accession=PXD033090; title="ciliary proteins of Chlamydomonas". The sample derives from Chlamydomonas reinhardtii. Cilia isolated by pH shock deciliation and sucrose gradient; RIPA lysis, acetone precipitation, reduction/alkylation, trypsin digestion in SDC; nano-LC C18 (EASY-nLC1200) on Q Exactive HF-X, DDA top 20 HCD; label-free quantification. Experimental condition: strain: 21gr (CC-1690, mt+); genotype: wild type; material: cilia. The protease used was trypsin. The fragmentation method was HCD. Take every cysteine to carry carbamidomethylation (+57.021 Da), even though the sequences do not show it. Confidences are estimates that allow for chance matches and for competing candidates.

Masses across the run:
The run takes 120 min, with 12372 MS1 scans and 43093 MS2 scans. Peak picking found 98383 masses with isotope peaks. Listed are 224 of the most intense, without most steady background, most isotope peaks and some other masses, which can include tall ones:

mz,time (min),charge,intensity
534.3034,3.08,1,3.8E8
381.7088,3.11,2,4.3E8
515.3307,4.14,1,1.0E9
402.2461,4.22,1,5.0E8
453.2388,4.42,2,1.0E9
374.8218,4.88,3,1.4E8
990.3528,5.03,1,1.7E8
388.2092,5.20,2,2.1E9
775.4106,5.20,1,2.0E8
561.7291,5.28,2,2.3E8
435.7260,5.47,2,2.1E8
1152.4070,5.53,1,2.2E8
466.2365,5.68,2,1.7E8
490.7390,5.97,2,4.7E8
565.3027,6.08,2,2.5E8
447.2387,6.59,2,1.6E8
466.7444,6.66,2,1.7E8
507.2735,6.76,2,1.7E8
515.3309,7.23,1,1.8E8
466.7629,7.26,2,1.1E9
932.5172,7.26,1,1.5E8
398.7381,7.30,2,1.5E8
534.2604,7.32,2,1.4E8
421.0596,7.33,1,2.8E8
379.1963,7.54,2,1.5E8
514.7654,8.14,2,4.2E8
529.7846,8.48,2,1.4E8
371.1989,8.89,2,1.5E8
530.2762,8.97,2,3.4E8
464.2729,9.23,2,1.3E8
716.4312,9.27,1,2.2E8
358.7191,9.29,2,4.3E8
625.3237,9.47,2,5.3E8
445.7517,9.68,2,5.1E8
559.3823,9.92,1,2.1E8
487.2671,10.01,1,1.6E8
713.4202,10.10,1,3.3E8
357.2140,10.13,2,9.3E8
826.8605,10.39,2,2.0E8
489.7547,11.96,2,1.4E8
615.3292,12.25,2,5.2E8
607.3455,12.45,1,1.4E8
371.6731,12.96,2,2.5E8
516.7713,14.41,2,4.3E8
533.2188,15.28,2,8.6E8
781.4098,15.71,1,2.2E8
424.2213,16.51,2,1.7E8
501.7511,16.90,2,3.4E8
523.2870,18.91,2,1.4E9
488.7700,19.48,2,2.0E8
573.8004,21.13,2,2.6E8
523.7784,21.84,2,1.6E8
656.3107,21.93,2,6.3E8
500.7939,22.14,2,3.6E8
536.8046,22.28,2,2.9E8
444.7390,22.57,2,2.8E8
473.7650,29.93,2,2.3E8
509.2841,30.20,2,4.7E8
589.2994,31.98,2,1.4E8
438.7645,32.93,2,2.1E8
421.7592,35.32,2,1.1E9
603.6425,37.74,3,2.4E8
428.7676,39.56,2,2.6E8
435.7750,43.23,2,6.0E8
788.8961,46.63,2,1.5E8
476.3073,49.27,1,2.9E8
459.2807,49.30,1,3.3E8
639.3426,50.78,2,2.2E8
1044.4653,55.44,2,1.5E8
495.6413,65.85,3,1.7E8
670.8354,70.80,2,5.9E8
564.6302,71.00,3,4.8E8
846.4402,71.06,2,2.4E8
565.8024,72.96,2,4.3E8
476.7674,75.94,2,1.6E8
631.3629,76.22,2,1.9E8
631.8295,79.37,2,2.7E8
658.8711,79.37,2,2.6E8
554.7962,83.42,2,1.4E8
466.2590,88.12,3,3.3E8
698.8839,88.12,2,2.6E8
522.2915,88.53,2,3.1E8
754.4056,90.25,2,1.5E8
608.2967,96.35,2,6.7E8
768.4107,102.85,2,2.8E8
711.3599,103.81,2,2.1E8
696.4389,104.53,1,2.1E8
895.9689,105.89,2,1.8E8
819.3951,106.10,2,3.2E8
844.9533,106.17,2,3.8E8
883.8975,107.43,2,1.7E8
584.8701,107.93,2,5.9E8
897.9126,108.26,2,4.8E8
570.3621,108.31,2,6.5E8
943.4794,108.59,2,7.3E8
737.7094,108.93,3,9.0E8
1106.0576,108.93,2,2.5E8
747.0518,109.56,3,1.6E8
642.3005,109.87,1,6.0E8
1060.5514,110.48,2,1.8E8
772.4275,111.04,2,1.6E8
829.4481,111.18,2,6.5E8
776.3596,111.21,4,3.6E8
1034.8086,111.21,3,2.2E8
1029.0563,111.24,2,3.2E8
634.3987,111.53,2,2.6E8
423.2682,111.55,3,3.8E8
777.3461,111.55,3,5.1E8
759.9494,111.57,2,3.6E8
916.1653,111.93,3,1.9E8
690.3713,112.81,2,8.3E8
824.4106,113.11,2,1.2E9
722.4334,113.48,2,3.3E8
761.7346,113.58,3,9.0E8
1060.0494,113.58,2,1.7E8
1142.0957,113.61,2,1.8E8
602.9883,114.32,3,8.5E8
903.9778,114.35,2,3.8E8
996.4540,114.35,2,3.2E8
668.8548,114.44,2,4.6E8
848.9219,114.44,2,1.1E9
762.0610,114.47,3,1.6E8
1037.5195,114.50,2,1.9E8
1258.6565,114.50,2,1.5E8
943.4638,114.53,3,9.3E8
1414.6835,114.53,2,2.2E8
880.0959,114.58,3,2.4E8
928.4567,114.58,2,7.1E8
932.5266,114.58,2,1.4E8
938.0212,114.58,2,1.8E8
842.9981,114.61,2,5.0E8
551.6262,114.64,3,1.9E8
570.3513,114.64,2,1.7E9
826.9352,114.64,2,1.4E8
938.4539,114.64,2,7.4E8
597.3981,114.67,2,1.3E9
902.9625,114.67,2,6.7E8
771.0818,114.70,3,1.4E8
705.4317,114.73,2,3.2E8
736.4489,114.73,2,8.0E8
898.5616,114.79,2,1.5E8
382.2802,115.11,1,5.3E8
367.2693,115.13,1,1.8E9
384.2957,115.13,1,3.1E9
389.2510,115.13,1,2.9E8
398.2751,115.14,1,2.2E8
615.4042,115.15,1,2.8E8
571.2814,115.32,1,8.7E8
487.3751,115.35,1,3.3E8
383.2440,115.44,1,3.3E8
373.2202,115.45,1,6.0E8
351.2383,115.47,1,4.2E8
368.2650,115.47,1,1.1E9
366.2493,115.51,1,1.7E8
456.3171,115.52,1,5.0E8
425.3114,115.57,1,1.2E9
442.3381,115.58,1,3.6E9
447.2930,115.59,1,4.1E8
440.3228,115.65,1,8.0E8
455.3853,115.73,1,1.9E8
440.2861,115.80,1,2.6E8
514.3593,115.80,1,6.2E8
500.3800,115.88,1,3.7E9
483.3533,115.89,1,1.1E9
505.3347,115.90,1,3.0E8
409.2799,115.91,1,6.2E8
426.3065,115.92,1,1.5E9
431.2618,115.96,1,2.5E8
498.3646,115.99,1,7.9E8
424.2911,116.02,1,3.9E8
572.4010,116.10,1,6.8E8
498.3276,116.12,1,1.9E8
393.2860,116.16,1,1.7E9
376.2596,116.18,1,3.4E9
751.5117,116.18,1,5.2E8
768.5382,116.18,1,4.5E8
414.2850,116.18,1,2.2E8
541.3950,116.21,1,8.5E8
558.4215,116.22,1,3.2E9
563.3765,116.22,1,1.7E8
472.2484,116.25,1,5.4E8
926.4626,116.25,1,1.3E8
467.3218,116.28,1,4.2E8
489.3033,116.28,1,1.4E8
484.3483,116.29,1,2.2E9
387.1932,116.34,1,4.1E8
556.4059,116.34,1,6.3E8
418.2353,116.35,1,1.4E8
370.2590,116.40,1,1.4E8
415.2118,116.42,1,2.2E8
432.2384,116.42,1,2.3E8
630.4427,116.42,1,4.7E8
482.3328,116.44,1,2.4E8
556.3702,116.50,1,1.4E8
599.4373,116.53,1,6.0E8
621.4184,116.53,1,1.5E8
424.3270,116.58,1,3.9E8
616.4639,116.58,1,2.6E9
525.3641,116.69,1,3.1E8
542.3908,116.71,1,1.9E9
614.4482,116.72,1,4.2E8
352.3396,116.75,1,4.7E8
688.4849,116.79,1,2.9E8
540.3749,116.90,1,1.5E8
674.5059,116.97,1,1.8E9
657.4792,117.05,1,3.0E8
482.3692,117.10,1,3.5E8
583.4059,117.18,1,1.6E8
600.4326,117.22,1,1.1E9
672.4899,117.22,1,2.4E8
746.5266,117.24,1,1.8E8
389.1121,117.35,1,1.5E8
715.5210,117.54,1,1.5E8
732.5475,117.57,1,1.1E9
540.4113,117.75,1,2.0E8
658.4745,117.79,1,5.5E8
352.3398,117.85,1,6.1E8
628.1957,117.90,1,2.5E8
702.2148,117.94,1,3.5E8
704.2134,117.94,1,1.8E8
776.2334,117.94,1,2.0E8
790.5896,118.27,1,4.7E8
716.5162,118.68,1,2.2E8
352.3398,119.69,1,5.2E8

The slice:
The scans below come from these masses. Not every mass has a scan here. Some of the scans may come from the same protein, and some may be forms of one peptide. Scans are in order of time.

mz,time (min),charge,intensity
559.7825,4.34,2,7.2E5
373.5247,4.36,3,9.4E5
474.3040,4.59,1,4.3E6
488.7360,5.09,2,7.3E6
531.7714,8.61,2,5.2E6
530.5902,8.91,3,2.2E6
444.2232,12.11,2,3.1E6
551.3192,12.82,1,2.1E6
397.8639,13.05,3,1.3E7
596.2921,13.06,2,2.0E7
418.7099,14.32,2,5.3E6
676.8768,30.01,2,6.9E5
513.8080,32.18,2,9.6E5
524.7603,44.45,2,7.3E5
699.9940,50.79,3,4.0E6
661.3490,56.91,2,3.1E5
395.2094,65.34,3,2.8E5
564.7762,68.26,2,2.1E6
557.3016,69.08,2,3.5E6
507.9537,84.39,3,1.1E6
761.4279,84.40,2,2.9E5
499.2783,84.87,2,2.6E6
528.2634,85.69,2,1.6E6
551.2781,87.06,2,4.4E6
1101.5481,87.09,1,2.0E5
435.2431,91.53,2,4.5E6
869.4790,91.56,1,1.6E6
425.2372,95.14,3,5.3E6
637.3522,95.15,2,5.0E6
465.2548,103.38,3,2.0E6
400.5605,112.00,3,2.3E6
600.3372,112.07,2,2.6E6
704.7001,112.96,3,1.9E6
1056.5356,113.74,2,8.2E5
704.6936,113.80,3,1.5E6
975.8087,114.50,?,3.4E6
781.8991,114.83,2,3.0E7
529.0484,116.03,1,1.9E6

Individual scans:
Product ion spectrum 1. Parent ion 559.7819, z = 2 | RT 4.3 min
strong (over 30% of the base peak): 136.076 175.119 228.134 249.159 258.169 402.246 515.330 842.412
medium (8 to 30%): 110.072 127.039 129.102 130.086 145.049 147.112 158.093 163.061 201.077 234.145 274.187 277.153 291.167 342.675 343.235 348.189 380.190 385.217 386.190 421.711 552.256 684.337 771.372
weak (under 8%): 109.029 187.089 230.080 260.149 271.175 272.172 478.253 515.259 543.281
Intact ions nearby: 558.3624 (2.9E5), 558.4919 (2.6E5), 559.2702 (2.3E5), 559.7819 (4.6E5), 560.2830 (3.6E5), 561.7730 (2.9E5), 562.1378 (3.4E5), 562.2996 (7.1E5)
Best candidate: YLASHNAAGSK, 99%
From: valine--tRNA ligase (CHLRE_12g537100v5, A0A2K3D577)
Fragment annotation:
- 147.112: y1
- 234.145: y2
- 291.167: y3
- 684.337: y7
- 342.675: y7++
- 771.372: y8
- 386.190: y8++
- 842.412: y9
- 421.711: y9++
- 478.253: y10++
- 277.153: b2
- 348.189: b3
- 129.102: y1-H2O
- 130.086: y1-NH3
- 249.159: a2
- 110.072: imm. H
- 136.076: imm. Y

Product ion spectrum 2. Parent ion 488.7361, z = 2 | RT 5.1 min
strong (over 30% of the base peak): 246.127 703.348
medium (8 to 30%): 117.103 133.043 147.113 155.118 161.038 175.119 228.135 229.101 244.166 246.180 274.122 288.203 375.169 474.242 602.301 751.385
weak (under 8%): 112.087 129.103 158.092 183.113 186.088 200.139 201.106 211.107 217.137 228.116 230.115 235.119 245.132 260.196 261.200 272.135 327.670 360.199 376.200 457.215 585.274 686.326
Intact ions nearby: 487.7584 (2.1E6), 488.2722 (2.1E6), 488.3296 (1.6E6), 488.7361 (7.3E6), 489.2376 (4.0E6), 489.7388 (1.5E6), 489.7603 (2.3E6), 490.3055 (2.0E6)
Best candidate: CLTQNANR, 99%
From: non-specific serine/threonine protein kinase (CHLRE_05g232750v5, Q6UPR2)
Fragment annotation:
- 175.119: y1
- 360.199: y3
- 474.242: y4
- 602.301: y5
- 703.348: y6
- 274.122: b2
- 375.169: b3
- 158.092: y1-NH3
- 272.135: y2-NH3
- 457.215: y4-NH3
- 585.274: y5-NH3
- 686.326: y6-NH3
- 133.043: a1
- 246.127: a2
- 186.088: int. NA
- 230.115: int. TQ
- 112.087: imm. R-NH3

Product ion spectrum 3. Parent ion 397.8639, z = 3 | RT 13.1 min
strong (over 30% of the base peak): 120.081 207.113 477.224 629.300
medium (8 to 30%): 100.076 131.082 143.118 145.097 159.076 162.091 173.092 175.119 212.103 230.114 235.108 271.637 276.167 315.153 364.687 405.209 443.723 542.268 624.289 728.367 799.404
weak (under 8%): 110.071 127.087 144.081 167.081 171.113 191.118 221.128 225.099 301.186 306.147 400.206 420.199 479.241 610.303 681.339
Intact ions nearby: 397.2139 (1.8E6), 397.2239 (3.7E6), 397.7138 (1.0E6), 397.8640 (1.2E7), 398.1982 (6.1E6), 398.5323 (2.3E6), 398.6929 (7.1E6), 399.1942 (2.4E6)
Best candidate: SFASAVSHETR, 99%
From: Dynein 11 kDa light chain, flagellar outer arm (Q39579)
Fragment annotation:
- 175.119: y1
- 276.167: y2
- 405.209: y3
- 542.268: y4
- 271.637: y4++
- 629.300: y5
- 315.153: y5++
- 728.367: y6
- 364.687: y6++
- 799.404: y7
- 400.206: y7++
- 443.723: y8++
- 479.241: y9++
- 235.108: b2
- 306.147: b3
- 207.113: a2
- 131.082: int. AS-CO
- 143.118: int. AV-CO
- 159.076: int. AS
- 171.113: int. AV
- 212.103: int. ASA-H2O
- 225.099: int. SH
- 230.114: int. ASA
- 110.071: imm. H
- 120.081: imm. F

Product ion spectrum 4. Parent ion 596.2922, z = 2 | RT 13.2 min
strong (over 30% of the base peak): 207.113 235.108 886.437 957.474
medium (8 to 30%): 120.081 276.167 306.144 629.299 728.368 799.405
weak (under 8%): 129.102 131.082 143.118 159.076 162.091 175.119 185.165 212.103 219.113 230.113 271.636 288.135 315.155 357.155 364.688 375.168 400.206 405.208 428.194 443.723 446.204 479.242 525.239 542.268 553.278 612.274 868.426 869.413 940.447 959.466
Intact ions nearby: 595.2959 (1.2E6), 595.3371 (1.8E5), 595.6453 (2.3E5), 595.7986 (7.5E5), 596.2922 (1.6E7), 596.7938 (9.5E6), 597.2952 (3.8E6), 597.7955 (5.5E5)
Same neutral mass as scan 3, at another charge and at about the same time. Recurring here: that scan's y5, y5++, y6, y6++, y7, y7++, y8++ and y9++.
Best candidate: SFASAVSHETR, 99%
From: Dynein 11 kDa light chain, flagellar outer arm (Q39579)
Fragment annotation:
- 175.119: y1
- 276.167: y2
- 405.208: y3
- 542.268: y4
- 629.299: y5
- 315.155: y5++
- 728.368: y6
- 364.688: y6++
- 799.405: y7
- 400.206: y7++
- 886.437: y8
- 443.723: y8++
- 957.474: y9
- 479.242: y9++
- 235.108: b2
- 306.144: b3
- 525.239: y4-NH3
- 612.274: y5-NH3
- 868.426: y8-H2O
- 869.413: y8-NH3
- 940.447: y9-NH3
- 288.135: b3-H2O
- 375.168: b4-H2O
- 446.204: b5-H2O
- 207.113: a2
- 131.082: int. AS-CO
- 159.076: int. AS
- 212.103: int. ASA-H2O
- 219.113: int. FA
- 230.113: int. ASA
- 120.081: imm. F

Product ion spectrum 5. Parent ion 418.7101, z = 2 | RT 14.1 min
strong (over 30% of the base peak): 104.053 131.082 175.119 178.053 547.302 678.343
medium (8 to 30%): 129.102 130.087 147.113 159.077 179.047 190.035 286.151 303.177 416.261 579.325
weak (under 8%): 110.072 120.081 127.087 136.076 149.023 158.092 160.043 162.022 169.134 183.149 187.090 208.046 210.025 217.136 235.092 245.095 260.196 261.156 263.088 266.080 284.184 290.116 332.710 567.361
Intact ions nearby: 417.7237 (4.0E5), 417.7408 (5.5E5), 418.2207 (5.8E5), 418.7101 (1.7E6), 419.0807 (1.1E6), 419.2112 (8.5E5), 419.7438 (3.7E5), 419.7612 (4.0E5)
Best candidate: SAMMIQR, 99%
From: non-specific serine/threonine protein kinase (CHLRE_05g232750v5, Q6UPR2)
Fragment annotation:
- 175.119: y1
- 303.177: y2
- 416.261: y3
- 547.302: y4
- 678.343: y5
- 159.077: b2
- 290.116: b3
- 158.092: y1-NH3
- 286.151: y2-NH3
- 131.082: a2
- 235.092: int. MM-CO
- 263.088: int. MM
- 104.053: imm. M

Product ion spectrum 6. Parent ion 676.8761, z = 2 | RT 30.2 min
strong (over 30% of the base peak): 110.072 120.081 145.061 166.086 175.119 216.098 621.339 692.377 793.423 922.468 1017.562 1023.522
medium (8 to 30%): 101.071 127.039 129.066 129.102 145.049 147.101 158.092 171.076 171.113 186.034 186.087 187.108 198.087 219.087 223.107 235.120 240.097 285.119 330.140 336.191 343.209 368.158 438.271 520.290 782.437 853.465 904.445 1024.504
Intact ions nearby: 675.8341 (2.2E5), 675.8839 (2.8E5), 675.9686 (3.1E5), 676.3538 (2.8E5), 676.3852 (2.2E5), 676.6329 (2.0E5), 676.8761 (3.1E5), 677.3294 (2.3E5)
Best candidate: none found
A peptide near this m/z would explain some peaks: SGANTETATTLMR, 2+, precursor 676.83. Ions: b2 145.061, y1 175.119, b3 216.098, b4 330.140, y4 520.290, y5 621.339, y6 692.377, y7 793.423, y8 922.468

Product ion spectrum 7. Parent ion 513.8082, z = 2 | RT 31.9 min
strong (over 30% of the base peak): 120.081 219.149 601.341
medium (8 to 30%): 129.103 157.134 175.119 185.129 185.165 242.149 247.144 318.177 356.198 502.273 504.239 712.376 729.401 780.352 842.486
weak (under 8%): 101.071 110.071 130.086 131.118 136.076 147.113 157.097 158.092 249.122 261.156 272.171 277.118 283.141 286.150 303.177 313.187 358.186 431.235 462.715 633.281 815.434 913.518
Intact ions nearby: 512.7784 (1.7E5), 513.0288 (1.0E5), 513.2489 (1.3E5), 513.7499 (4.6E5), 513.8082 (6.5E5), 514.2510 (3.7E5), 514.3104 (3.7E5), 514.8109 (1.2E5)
Best candidate: LAIQVAQQR, 99%
From: Uncharacterized protein (CHLRE_12g551503v5, A0A2K3D659)
Fragment annotation:
- 175.119: y1
- 303.177: y2
- 431.235: y3
- 502.273: y4
- 601.341: y5
- 729.401: y6
- 842.486: y7
- 913.518: y8
- 185.129: b2
- 158.092: y1-NH3
- 286.150: y2-NH3
- 712.376: y6-NH3
- 157.134: a2
- 313.187: int. AIQ
- 101.071: imm. Q
Probable co-eluting peptide: FVFEGEGNK, 2+, precursor 513.75. Ions: y1 147.113, b2 247.144, y2 261.156, y3 318.177, y5 504.239, y6 633.281, y7 780.352

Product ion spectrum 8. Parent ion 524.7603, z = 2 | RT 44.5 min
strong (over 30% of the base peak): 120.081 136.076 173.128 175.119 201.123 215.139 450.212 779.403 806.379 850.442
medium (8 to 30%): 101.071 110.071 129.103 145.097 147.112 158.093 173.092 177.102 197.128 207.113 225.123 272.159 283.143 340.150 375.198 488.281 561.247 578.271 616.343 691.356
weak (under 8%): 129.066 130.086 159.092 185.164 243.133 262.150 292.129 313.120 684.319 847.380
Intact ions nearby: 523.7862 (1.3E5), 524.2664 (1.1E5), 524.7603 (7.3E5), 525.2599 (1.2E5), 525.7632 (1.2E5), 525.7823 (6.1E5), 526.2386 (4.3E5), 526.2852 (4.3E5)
Best candidate: EIDLQGMSR, 99%
From: non-specific serine/threonine protein kinase (CHLRE_05g232750v5, Q6UPR2)
Fragment annotation:
- 175.119: y1
- 262.150: y2
- 450.212: y4
- 578.271: y5
- 691.356: y6
- 806.379: y7
- 243.133: b2
- 158.093: y1-NH3
- 561.247: y5-NH3
- 225.123: b2-H2O
- 340.150: b3-H2O
- 215.139: a2
- 101.071: imm. Q

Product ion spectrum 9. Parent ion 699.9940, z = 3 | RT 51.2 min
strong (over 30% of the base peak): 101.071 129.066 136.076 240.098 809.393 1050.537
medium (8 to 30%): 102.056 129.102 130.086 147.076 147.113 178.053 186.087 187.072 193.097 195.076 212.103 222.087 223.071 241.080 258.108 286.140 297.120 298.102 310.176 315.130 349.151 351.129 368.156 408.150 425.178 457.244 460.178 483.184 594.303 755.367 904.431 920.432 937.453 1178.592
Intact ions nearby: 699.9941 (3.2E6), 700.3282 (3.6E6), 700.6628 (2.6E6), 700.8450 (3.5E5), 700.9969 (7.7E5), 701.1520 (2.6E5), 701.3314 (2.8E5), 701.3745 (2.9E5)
Best candidate: EQQGEQGYQLQSQHFYK, 99%
From: Dynein 11 kDa light chain, flagellar outer arm (Q39579)
Fragment annotation:
- 147.113: y1
- 310.176: y2
- 457.244: y3
- 594.303: y4
- 809.393: y6
- 937.453: y7
- 1050.537: y8
- 1178.592: y9
- 258.108: b2
- 129.102: y1-H2O
- 130.086: y1-NH3
- 147.076: y2-NH3++
- 920.432: y7-NH3
- 240.098: b2-H2O
- 241.080: b2-NH3
- 368.156: b3-H2O
- 425.178: b4-H2O
- 102.056: a1
- 186.087: int. QG
- 187.072: int. GE
- 297.120: int. QGE-H2O
- 315.130: int. QGE
- 349.151: int. QGY
- 101.071: imm. Q
- 136.076: imm. Y

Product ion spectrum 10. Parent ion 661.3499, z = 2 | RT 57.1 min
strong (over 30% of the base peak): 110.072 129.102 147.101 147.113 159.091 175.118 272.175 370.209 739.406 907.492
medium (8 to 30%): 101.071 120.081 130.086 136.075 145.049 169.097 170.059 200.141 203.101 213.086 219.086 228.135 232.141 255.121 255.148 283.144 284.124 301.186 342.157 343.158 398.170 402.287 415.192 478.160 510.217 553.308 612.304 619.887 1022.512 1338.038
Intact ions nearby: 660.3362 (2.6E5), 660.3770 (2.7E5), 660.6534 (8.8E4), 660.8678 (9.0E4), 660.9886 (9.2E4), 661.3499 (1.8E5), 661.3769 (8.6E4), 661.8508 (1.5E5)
Best candidate: WLDPAPPAQQAK, 85%
From: SSD domain-containing protein (CHLRE_12g496350v5, A0A2K3D3I8)
Fragment annotation:
- 147.113: y1
- 739.406: y7
- 370.209: y7++
- 907.492: y9
- 1022.512: y10
- 415.192: b3
- 129.102: y1-H2O
- 130.086: y1-NH3
- 272.175: a2
- 284.124: int. DPA
- 101.071: imm. Q
- 159.091: imm. W

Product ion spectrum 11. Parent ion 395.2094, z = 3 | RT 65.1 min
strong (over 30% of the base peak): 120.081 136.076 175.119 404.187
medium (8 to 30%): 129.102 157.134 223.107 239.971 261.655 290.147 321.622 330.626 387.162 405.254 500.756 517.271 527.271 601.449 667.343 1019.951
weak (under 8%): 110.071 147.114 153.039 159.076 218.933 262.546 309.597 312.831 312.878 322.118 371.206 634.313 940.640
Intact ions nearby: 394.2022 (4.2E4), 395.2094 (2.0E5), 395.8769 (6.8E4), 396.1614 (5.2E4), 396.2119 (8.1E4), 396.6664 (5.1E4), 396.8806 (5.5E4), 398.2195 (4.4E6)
Best candidate: KLYFDLNDR, 99%
From: Dynein 14 kDa light chain, flagellar outer arm (Q39591)
Fragment annotation:
- 175.119: y1
- 290.147: y2
- 404.187: y3
- 517.271: y4
- 405.254: b3
- 667.343: b5
- 387.162: y3-NH3
- 120.081: imm. F
- 136.076: imm. Y

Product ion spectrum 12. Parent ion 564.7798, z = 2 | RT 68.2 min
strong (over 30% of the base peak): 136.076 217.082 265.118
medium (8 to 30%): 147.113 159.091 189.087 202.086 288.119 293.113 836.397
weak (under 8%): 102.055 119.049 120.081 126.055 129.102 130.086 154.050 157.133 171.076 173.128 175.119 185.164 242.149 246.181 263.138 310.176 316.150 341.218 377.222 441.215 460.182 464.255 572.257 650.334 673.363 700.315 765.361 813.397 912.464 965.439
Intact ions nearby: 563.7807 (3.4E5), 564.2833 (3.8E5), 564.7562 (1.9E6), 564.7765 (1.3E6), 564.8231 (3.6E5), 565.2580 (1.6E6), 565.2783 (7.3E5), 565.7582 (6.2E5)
Best candidate: SEVIQMMYK, 90%
From: non-specific serine/threonine protein kinase (CHLRE_05g232750v5, Q6UPR2)
Fragment annotation:
- 147.113: y1
- 310.176: y2
- 441.215: y3
- 572.257: y4
- 700.315: y5
- 813.397: y6
- 912.464: y7
- 217.082: b2
- 316.150: b3
- 129.102: y1-H2O
- 130.086: y1-NH3
- 189.087: a2
- 242.149: int. IQ
- 341.218: int. VIQ
- 102.055: imm. E
- 136.076: imm. Y
Probable co-eluting peptide: YEADWSMVK, 2+, precursor 564.76. Ions: y2 246.181, b2 293.113, y3 377.222, y4 464.255, y5 650.334, y6 765.361, y7 836.397, y8 965.439

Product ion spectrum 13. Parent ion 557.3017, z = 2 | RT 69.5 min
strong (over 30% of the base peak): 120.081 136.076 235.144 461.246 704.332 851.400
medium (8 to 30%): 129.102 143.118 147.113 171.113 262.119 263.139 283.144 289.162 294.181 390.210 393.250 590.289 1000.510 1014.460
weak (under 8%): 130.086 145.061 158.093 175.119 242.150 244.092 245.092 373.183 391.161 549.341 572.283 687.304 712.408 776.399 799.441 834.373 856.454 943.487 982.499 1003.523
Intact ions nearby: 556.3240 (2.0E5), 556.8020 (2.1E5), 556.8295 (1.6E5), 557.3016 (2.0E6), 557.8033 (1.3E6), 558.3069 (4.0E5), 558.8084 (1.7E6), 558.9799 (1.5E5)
Best candidate: IGSGSYGVVFK, 99%
From: non-specific serine/threonine protein kinase (CHLRE_05g232750v5, Q6UPR2)
Fragment annotation:
- 147.113: y1
- 294.181: y2
- 393.250: y3
- 549.341: y5
- 712.408: y6
- 799.441: y7
- 856.454: y8
- 943.487: y9
- 1000.510: y10
- 171.113: b2
- 129.102: y1-H2O
- 130.086: y1-NH3
- 982.499: y10-H2O
- 143.118: a2
- 145.061: int. GS
- 120.081: imm. F
- 136.076: imm. Y

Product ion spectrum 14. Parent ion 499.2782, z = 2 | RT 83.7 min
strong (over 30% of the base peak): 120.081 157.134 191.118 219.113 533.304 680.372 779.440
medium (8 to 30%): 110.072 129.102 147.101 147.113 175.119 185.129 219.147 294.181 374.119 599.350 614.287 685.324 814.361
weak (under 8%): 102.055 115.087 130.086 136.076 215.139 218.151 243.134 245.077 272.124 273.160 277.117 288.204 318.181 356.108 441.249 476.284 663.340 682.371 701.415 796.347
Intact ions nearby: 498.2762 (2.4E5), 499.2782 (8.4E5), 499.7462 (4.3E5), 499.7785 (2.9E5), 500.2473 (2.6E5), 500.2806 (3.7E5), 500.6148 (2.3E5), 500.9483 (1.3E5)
Best candidate: AFVFGSTIR, 99%
From: non-specific serine/threonine protein kinase (CHLRE_05g232750v5, Q6UPR2)
Fragment annotation:
- 175.119: y1
- 288.204: y2
- 476.284: y4
- 533.304: y5
- 680.372: y6
- 779.440: y7
- 219.113: b2
- 318.181: b3
- 663.340: y6-NH3
- 191.118: a2
- 215.139: int. TI
- 120.081: imm. F

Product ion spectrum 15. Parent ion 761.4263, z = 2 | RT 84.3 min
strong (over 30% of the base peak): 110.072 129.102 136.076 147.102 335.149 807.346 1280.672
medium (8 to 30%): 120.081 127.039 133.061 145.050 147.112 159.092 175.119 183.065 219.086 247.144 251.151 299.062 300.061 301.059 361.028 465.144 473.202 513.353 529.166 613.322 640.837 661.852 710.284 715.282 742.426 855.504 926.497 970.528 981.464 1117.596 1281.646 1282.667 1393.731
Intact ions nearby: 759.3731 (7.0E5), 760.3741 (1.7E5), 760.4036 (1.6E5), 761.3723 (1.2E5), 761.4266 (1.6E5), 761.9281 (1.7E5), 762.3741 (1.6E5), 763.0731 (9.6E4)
Relative to scan 11, the neutral mass is about 338.23 Da heavier. Moved by the same mass: scan 11's y1 to 513.353 (y4 here), y3 to 742.426 (y6 here), y4 to 855.504 (y7 here).
Best candidate: KLYFDLNDRPLK, 99%
From: Dynein 14 kDa light chain, flagellar outer arm (Q39591)
Fragment annotation:
- 147.112: y1
- 513.353: y4
- 742.426: y6
- 855.504: y7
- 970.528: y8
- 1117.596: y9
- 1280.672: y10
- 640.837: y10++
- 1393.731: y11
- 129.102: y1-H2O
- 120.081: imm. F
- 136.076: imm. Y

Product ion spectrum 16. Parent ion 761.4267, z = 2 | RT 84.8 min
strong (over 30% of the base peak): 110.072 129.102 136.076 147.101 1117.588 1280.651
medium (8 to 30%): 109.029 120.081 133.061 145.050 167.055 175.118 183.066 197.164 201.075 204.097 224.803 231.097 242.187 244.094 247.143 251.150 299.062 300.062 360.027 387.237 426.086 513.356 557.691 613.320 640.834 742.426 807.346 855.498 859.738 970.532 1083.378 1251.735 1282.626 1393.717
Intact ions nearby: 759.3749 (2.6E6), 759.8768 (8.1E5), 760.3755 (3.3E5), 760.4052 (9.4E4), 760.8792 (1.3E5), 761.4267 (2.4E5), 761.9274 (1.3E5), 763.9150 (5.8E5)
Same precursor as scan 15. The peaks in common include that scan's y4, y6, y7, y8, y9, y10 and y10++.
Best candidate: KLYFDLNDRPLK, 99%
From: Dynein 14 kDa light chain, flagellar outer arm (Q39591)
Fragment annotation:
- 513.356: y4
- 742.426: y6
- 855.498: y7
- 970.532: y8
- 1117.588: y9
- 1280.651: y10
- 640.834: y10++
- 242.187: b2
- 129.102: y1-H2O
- 387.237: b3-H2O
- 120.081: imm. F
- 136.076: imm. Y

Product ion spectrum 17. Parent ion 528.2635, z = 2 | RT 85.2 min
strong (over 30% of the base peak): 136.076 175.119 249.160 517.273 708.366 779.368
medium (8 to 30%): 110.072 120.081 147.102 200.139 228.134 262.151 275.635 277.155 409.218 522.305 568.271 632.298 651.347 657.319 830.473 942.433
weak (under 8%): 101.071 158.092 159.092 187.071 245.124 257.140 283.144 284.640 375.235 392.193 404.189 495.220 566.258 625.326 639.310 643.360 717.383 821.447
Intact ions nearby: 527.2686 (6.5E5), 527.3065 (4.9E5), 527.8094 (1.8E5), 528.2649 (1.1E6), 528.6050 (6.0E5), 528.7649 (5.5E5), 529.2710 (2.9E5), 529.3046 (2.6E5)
Relative to scan 11, the neutral mass is about 128.09 Da lighter. Shared peaks include that scan's y1, y3 and y4. Shifted by that mass: scan 11's b3 to 277.155 (b2 here).
Best candidate: LYFDLNDR, 99%
From: Dynein 14 kDa light chain, flagellar outer arm (Q39591)
Fragment annotation:
- 175.119: y1
- 404.189: y3
- 517.273: y4
- 632.298: y5
- 779.368: y6
- 942.433: y7
- 277.155: b2
- 158.092: y1-NH3
- 249.160: a2
- 200.139: int. LN-CO
- 228.134: int. LN
- 120.081: imm. F
- 136.076: imm. Y

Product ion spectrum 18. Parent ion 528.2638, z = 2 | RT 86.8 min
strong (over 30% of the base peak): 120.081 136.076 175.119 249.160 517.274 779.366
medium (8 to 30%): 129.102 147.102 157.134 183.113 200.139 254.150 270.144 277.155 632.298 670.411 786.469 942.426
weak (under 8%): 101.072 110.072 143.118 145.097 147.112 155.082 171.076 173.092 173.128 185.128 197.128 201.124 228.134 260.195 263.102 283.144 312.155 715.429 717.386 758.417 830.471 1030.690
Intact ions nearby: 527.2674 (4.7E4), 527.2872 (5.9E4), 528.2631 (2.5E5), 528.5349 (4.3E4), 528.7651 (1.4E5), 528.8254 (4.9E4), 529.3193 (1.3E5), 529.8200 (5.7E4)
The same precursor as scan 17, but 2 min later. Recurring here: scan 17's b2, y1, y4, y5, y6 and y7.
Best candidate: LYFDLNDR, 99%
From: Dynein 14 kDa light chain, flagellar outer arm (Q39591)
Fragment annotation:
- 175.119: y1
- 517.274: y4
- 632.298: y5
- 779.366: y6
- 942.426: y7
- 277.155: b2
- 249.160: a2
- 200.139: int. LN-CO
- 228.134: int. LN
- 263.102: int. FD
- 120.081: imm. F
- 136.076: imm. Y

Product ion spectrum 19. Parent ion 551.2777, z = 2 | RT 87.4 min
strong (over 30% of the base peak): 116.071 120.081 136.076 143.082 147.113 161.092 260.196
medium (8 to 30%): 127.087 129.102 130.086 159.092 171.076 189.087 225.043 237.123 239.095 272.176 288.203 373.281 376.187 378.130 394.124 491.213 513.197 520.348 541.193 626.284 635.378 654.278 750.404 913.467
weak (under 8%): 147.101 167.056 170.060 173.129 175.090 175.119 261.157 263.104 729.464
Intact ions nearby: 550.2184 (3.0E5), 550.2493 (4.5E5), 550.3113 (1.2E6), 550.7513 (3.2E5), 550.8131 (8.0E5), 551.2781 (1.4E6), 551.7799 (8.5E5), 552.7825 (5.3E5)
Best candidate: STYDDFIIK, 99%
From: non-specific serine/threonine protein kinase (CHLRE_05g232750v5, Q6UPR2)
Fragment annotation:
- 147.113: y1
- 260.196: y2
- 373.281: y3
- 520.348: y4
- 635.378: y5
- 750.404: y6
- 913.467: y7
- 189.087: b2
- 129.102: y1-H2O
- 130.086: y1-NH3
- 171.076: b2-H2O
- 161.092: a2
- 261.157: int. FI
- 263.104: int. DF
- 376.187: int. DFI
- 378.130: int. DDF
- 394.124: int. YDD
- 491.213: int. DDFI
- 541.193: int. YDDF
- 120.081: imm. F
- 136.076: imm. Y

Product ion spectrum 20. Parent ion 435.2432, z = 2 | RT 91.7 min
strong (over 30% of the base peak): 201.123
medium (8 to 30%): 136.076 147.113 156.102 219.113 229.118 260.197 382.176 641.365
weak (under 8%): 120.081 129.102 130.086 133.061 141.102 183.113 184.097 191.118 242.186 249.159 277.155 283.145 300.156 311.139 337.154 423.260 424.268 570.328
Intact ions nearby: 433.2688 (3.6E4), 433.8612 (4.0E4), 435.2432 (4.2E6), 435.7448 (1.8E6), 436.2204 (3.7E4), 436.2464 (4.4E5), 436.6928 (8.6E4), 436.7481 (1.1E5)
Best candidate: DIAFYIK, 99%
From: Dynein 11 kDa light chain, flagellar outer arm (Q39579)
Fragment annotation:
- 147.113: y1
- 260.197: y2
- 423.260: y3
- 570.328: y4
- 641.365: y5
- 229.118: b2
- 300.156: b3
- 129.102: y1-H2O
- 130.086: y1-NH3
- 242.186: y2-H2O
- 277.155: y4-NH3++
- 201.123: a2
- 191.118: int. AF-CO
- 219.113: int. AF
- 283.145: int. FY-CO
- 311.139: int. FY
- 382.176: int. AFY
- 120.081: imm. F
- 136.076: imm. Y

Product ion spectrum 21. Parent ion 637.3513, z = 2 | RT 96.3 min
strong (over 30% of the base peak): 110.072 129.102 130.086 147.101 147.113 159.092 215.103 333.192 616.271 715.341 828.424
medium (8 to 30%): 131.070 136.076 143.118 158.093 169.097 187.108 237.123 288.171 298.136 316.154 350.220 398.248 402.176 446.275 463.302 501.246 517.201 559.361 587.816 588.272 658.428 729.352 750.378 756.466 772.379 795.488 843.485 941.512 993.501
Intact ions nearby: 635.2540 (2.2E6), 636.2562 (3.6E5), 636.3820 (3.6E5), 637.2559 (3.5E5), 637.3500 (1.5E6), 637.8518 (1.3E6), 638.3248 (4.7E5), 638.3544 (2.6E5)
Best candidate: VDTYHVILWK, 99%
From: Dynein 11 kDa light chain, flagellar outer arm (Q39579)
Fragment annotation:
- 147.113: y1
- 333.192: y2
- 446.275: y3
- 559.361: y4
- 658.428: y5
- 795.488: y6
- 398.248: y6++
- 587.816: y9++
- 215.103: b2
- 316.154: b3
- 616.271: b5
- 715.341: b6
- 828.424: b7
- 941.512: b8
- 129.102: y1-H2O
- 130.086: y1-NH3
- 187.108: a2
- 350.220: int. HVI
- 402.176: int. TYH
- 463.302: int. HVIL
- 501.246: int. TYHV
- 517.201: int. DTYH
- 110.072: imm. H
- 136.076: imm. Y
- 159.092: imm. W

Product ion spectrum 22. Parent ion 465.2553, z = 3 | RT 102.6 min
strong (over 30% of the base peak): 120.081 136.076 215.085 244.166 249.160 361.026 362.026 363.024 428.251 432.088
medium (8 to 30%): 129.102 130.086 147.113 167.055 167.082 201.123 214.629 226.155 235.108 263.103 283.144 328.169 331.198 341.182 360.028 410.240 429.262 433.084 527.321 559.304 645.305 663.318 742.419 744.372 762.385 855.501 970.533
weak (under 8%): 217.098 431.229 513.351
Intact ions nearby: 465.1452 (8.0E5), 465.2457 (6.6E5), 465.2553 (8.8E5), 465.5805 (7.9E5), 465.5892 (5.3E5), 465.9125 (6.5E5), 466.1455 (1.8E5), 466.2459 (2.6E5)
Against scan 15, this peptide measures about 128.09 Da lighter. Recurring here: that scan's y1, y4, y6, y7 and y8.
Best candidate: LYFDLNDRPLK, 95%
From: Dynein 14 kDa light chain, flagellar outer arm (Q39591)
Fragment annotation:
- 147.113: y1
- 513.351: y4
- 742.419: y6
- 855.501: y7
- 428.251: y7++
- 970.533: y8
- 559.304: y9++
- 129.102: y1-H2O
- 130.086: y1-NH3
- 249.160: a2
- 120.081: imm. F
- 136.076: imm. Y

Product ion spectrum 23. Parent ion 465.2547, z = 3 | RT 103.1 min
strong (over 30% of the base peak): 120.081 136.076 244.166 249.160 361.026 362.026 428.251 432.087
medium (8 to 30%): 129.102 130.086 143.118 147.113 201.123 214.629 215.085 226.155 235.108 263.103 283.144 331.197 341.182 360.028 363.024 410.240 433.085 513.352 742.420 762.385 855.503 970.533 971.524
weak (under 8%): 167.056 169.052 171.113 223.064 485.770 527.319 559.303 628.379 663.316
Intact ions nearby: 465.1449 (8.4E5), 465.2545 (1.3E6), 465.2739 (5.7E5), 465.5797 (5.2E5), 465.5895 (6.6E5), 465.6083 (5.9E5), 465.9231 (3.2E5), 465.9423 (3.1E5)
The same precursor as scan 22. Recurring here: scan 22's y1, y4, y6, y7, y7++, y8 and y9++.
Best candidate: LYFDLNDRPLK, 95%
From: Dynein 14 kDa light chain, flagellar outer arm (Q39591)
Fragment annotation:
- 147.113: y1
- 513.352: y4
- 628.379: y5
- 742.420: y6
- 855.503: y7
- 428.251: y7++
- 970.533: y8
- 485.770: y8++
- 559.303: y9++
- 129.102: y1-H2O
- 130.086: y1-NH3
- 249.160: a2
- 120.081: imm. F
- 136.076: imm. Y

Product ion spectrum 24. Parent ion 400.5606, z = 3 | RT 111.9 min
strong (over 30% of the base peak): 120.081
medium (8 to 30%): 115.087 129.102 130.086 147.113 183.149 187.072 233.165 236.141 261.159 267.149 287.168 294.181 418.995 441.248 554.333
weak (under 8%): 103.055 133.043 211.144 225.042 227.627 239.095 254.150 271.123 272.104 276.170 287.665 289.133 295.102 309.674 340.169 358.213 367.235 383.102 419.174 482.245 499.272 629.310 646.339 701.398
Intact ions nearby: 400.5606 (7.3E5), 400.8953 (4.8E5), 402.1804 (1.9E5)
Best candidate: CKPIFLFFK, 99%
From: Dynein 14 kDa light chain, flagellar outer arm (Q39591)
Fragment annotation:
- 147.113: y1
- 294.181: y2
- 441.248: y3
- 554.333: y4
- 701.398: y5
- 289.133: b2
- 499.272: b4
- 646.339: b5
- 129.102: y1-H2O
- 130.086: y1-NH3
- 276.170: y2-H2O
- 271.123: b2-H2O
- 272.104: b2-NH3
- 482.245: b4-NH3
- 629.310: b5-NH3
- 133.043: a1
- 183.149: int. PI-CO
- 211.144: int. PI
- 233.165: int. IF-CO
- 261.159: int. IF
- 358.213: int. PIF
- 120.081: imm. F

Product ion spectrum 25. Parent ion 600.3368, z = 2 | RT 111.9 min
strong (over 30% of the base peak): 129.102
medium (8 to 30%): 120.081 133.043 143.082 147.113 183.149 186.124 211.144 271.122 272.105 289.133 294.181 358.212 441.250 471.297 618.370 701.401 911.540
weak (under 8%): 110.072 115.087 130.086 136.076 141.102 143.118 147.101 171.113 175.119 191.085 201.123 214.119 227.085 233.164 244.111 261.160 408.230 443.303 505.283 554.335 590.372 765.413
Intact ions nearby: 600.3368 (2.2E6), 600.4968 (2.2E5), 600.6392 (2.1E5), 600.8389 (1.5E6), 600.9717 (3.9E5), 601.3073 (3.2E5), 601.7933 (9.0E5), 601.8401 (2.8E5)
Same neutral mass as scan 24, at another charge and at about the same time. Recurring here: that scan's b2, y1, y2, y3, y4 and y5.
Best candidate: CKPIFLFFK, 99%
From: Dynein 14 kDa light chain, flagellar outer arm (Q39591)
Fragment annotation:
- 147.113: y1
- 294.181: y2
- 441.250: y3
- 554.335: y4
- 701.401: y5
- 911.540: y7
- 289.133: b2
- 129.102: y1-H2O
- 130.086: y1-NH3
- 271.122: b2-H2O
- 272.105: b2-NH3
- 133.043: a1
- 358.212: int. PIF
- 408.230: int. FLF
- 471.297: int. PIFL
- 120.081: imm. F

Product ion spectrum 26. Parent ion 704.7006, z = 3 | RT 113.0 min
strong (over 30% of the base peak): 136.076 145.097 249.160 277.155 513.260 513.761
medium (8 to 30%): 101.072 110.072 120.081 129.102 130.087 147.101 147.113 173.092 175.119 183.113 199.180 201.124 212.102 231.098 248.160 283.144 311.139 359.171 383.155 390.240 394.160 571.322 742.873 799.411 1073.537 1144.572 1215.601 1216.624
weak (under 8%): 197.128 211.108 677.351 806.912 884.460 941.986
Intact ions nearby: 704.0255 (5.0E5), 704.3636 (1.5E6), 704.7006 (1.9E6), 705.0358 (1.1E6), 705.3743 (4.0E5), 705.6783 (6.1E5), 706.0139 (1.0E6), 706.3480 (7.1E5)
Best candidate: LYIITEYAANGNLHDYIK picked at isotope +1, 90%
From: non-specific serine/threonine protein kinase (CHLRE_05g232750v5, Q6UPR2)
Fragment annotation:
- 147.113: y1
- 1073.537: y9
- 1144.572: y10
- 1215.601: y11
- 277.155: b2
- 390.240: b3
- 129.102: y1-H2O
- 130.087: y1-NH3
- 884.460: y7-H2O
- 249.160: a2
- 231.098: int. TE
- 394.160: int. TEY
- 110.072: imm. H
- 136.076: imm. Y

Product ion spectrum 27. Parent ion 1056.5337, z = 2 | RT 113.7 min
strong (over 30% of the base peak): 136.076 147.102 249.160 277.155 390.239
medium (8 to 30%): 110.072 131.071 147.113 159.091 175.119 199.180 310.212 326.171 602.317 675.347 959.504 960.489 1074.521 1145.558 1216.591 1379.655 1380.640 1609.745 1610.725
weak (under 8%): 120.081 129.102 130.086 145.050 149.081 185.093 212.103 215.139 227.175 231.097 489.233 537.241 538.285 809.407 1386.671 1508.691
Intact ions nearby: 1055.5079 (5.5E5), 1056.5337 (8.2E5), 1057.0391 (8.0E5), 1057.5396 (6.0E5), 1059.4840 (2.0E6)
Best candidate: LYIITEYAAN(deam)GNLHDYIK, 90%
From: non-specific serine/threonine protein kinase (CHLRE_05g232750v5, Q6UPR2)
Fragment annotation:
- 147.113: y1
- 538.285: y4
- 675.347: y5
- 959.504: y8
- 1074.521: y9
- 1145.558: y10
- 1216.591: y11
- 1379.655: y12
- 1508.691: y13
- 1609.745: y14
- 277.155: b2
- 390.239: b3
- 129.102: y1-H2O
- 130.086: y1-NH3
- 249.160: a2
- 199.180: int. II-CO
- 215.139: int. IT
- 227.175: int. II
- 231.097: int. TE
- 110.072: imm. H
- 136.076: imm. Y

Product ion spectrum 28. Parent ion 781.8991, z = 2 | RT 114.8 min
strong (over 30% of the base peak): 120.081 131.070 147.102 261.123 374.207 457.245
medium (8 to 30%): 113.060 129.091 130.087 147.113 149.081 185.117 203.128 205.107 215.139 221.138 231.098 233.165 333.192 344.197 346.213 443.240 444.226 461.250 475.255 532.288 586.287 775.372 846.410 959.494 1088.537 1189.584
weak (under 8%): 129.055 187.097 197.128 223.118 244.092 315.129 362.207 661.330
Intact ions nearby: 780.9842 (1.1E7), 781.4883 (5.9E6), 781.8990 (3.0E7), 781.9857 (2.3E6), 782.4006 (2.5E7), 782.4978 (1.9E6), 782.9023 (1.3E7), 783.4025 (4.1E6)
Best candidate: (ac)-AFITEIANEAQWK, 99%
From: Dynein 14 kDa light chain, flagellar outer arm (Q39591)
Fragment annotation:
- 147.113: y1
- 333.192: y2
- 461.250: y3
- 532.288: y4
- 661.330: y5
- 775.372: y6
- 846.410: y7
- 959.494: y8
- 1088.537: y9
- 1189.584: y10
- 261.123: b2
- 374.207: b3
- 475.255: b4
- 130.087: y1-NH3
- 443.240: y3-H2O
- 444.226: y3-NH3
- 457.245: b4-H2O
- 586.287: b5-H2O
- 346.213: a3
- 197.128: int. IT-H2O
- 215.139: int. IT
- 231.098: int. TE
- 244.092: int. NE
- 315.129: int. ANE
- 344.197: int. FIT-H2O
- 362.207: int. FIT
- 120.081: imm. F

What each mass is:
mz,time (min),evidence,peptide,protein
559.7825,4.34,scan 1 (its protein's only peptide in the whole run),YLASHNAAGSK,valine--tRNA ligase (A0A2K3D577) (rests on one peptide)
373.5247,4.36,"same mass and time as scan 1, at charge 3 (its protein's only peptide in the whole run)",YLASHNAAGSK,valine--tRNA ligase (A0A2K3D577) (rests on one peptide)
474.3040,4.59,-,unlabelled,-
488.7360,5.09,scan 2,CLTQNANR,non-specific serine/threonine protein kinase (Q6UPR2)
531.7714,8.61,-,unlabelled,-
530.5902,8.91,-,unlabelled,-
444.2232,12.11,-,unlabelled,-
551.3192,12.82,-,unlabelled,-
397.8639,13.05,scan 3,SFASAVSHETR,"Dynein 11 kDa light chain, flagellar outer arm (Q39579)"
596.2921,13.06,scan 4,SFASAVSHETR,"Dynein 11 kDa light chain, flagellar outer arm (Q39579)"
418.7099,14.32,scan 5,SAMMIQR,non-specific serine/threonine protein kinase (Q6UPR2)
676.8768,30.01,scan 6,unlabelled,-
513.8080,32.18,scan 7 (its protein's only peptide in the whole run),LAIQVAQQR,Uncharacterized protein (A0A2K3D659) (rests on one peptide)
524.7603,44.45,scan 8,EIDLQGMSR,non-specific serine/threonine protein kinase (Q6UPR2)
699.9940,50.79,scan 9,EQQGEQGYQLQSQHFYK,"Dynein 11 kDa light chain, flagellar outer arm (Q39579)"
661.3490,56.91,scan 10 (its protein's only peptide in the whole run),WLDPAPPAQQAK,SSD domain-containing protein (A0A2K3D3I8) (rests on one peptide)
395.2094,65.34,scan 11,KLYFDLNDR,"Dynein 14 kDa light chain, flagellar outer arm (Q39591)"
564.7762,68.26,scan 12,SEVIQMMYK,non-specific serine/threonine protein kinase (Q6UPR2)
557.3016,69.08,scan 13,IGSGSYGVVFK,non-specific serine/threonine protein kinase (Q6UPR2)
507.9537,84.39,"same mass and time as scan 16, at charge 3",KLYFDLNDRPLK,"Dynein 14 kDa light chain, flagellar outer arm (Q39591)"
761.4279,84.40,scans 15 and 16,KLYFDLNDRPLK,"Dynein 14 kDa light chain, flagellar outer arm (Q39591)"
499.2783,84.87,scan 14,AFVFGSTIR,non-specific serine/threonine protein kinase (Q6UPR2)
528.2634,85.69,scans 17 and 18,LYFDLNDR,"Dynein 14 kDa light chain, flagellar outer arm (Q39591)"
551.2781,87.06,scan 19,STYDDFIIK,non-specific serine/threonine protein kinase (Q6UPR2)
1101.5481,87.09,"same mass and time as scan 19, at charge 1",STYDDFIIK,non-specific serine/threonine protein kinase (Q6UPR2)
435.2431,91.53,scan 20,DIAFYIK,"Dynein 11 kDa light chain, flagellar outer arm (Q39579)"
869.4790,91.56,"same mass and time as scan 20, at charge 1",DIAFYIK,"Dynein 11 kDa light chain, flagellar outer arm (Q39579)"
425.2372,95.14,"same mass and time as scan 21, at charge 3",VDTYHVILWK,"Dynein 11 kDa light chain, flagellar outer arm (Q39579)"
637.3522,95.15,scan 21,VDTYHVILWK,"Dynein 11 kDa light chain, flagellar outer arm (Q39579)"
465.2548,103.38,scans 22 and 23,LYFDLNDRPLK,"Dynein 14 kDa light chain, flagellar outer arm (Q39591)"
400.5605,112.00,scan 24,CKPIFLFFK,"Dynein 14 kDa light chain, flagellar outer arm (Q39591)"
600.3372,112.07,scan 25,CKPIFLFFK,"Dynein 14 kDa light chain, flagellar outer arm (Q39591)"
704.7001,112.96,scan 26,LYIITEYAANGNLHDYIK picked at isotope +1,non-specific serine/threonine protein kinase (Q6UPR2)
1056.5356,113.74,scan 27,LYIITEYAAN(deam)GNLHDYIK,non-specific serine/threonine protein kinase (Q6UPR2)
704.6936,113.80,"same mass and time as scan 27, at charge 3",LYIITEYAAN(deam)GNLHDYIK,non-specific serine/threonine protein kinase (Q6UPR2)
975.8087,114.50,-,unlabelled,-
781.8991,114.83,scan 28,(ac)-AFITEIANEAQWK,"Dynein 14 kDa light chain, flagellar outer arm (Q39591)"
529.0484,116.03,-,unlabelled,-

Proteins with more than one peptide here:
- Scans 2, 5, 8, 12, 13, 14, 19, 26 and 27: 8 peptides of non-specific serine/threonine protein kinase (CHLRE_05g232750v5, Q6UPR2). These scans cover residues 4-12, 15-25, 39-47, 81-98, 241-248, 321-329, 455-461 and 506-514 of its 525 residues.
- Scans 3, 4, 9, 20 and 21: 4 peptides of Dynein 11 kDa light chain, flagellar outer arm (Q39579). These scans cover residues 6-22, 52-58, 83-93 and 100-109 of its 120 residues.
- Scans 11, 15, 16, 17, 18, 22, 23, 24, 25 and 28: 6 peptides of Dynein 14 kDa light chain, flagellar outer arm (Q39591). These scans cover residues 2-14, 46-57 and 76-84 of its 129 residues.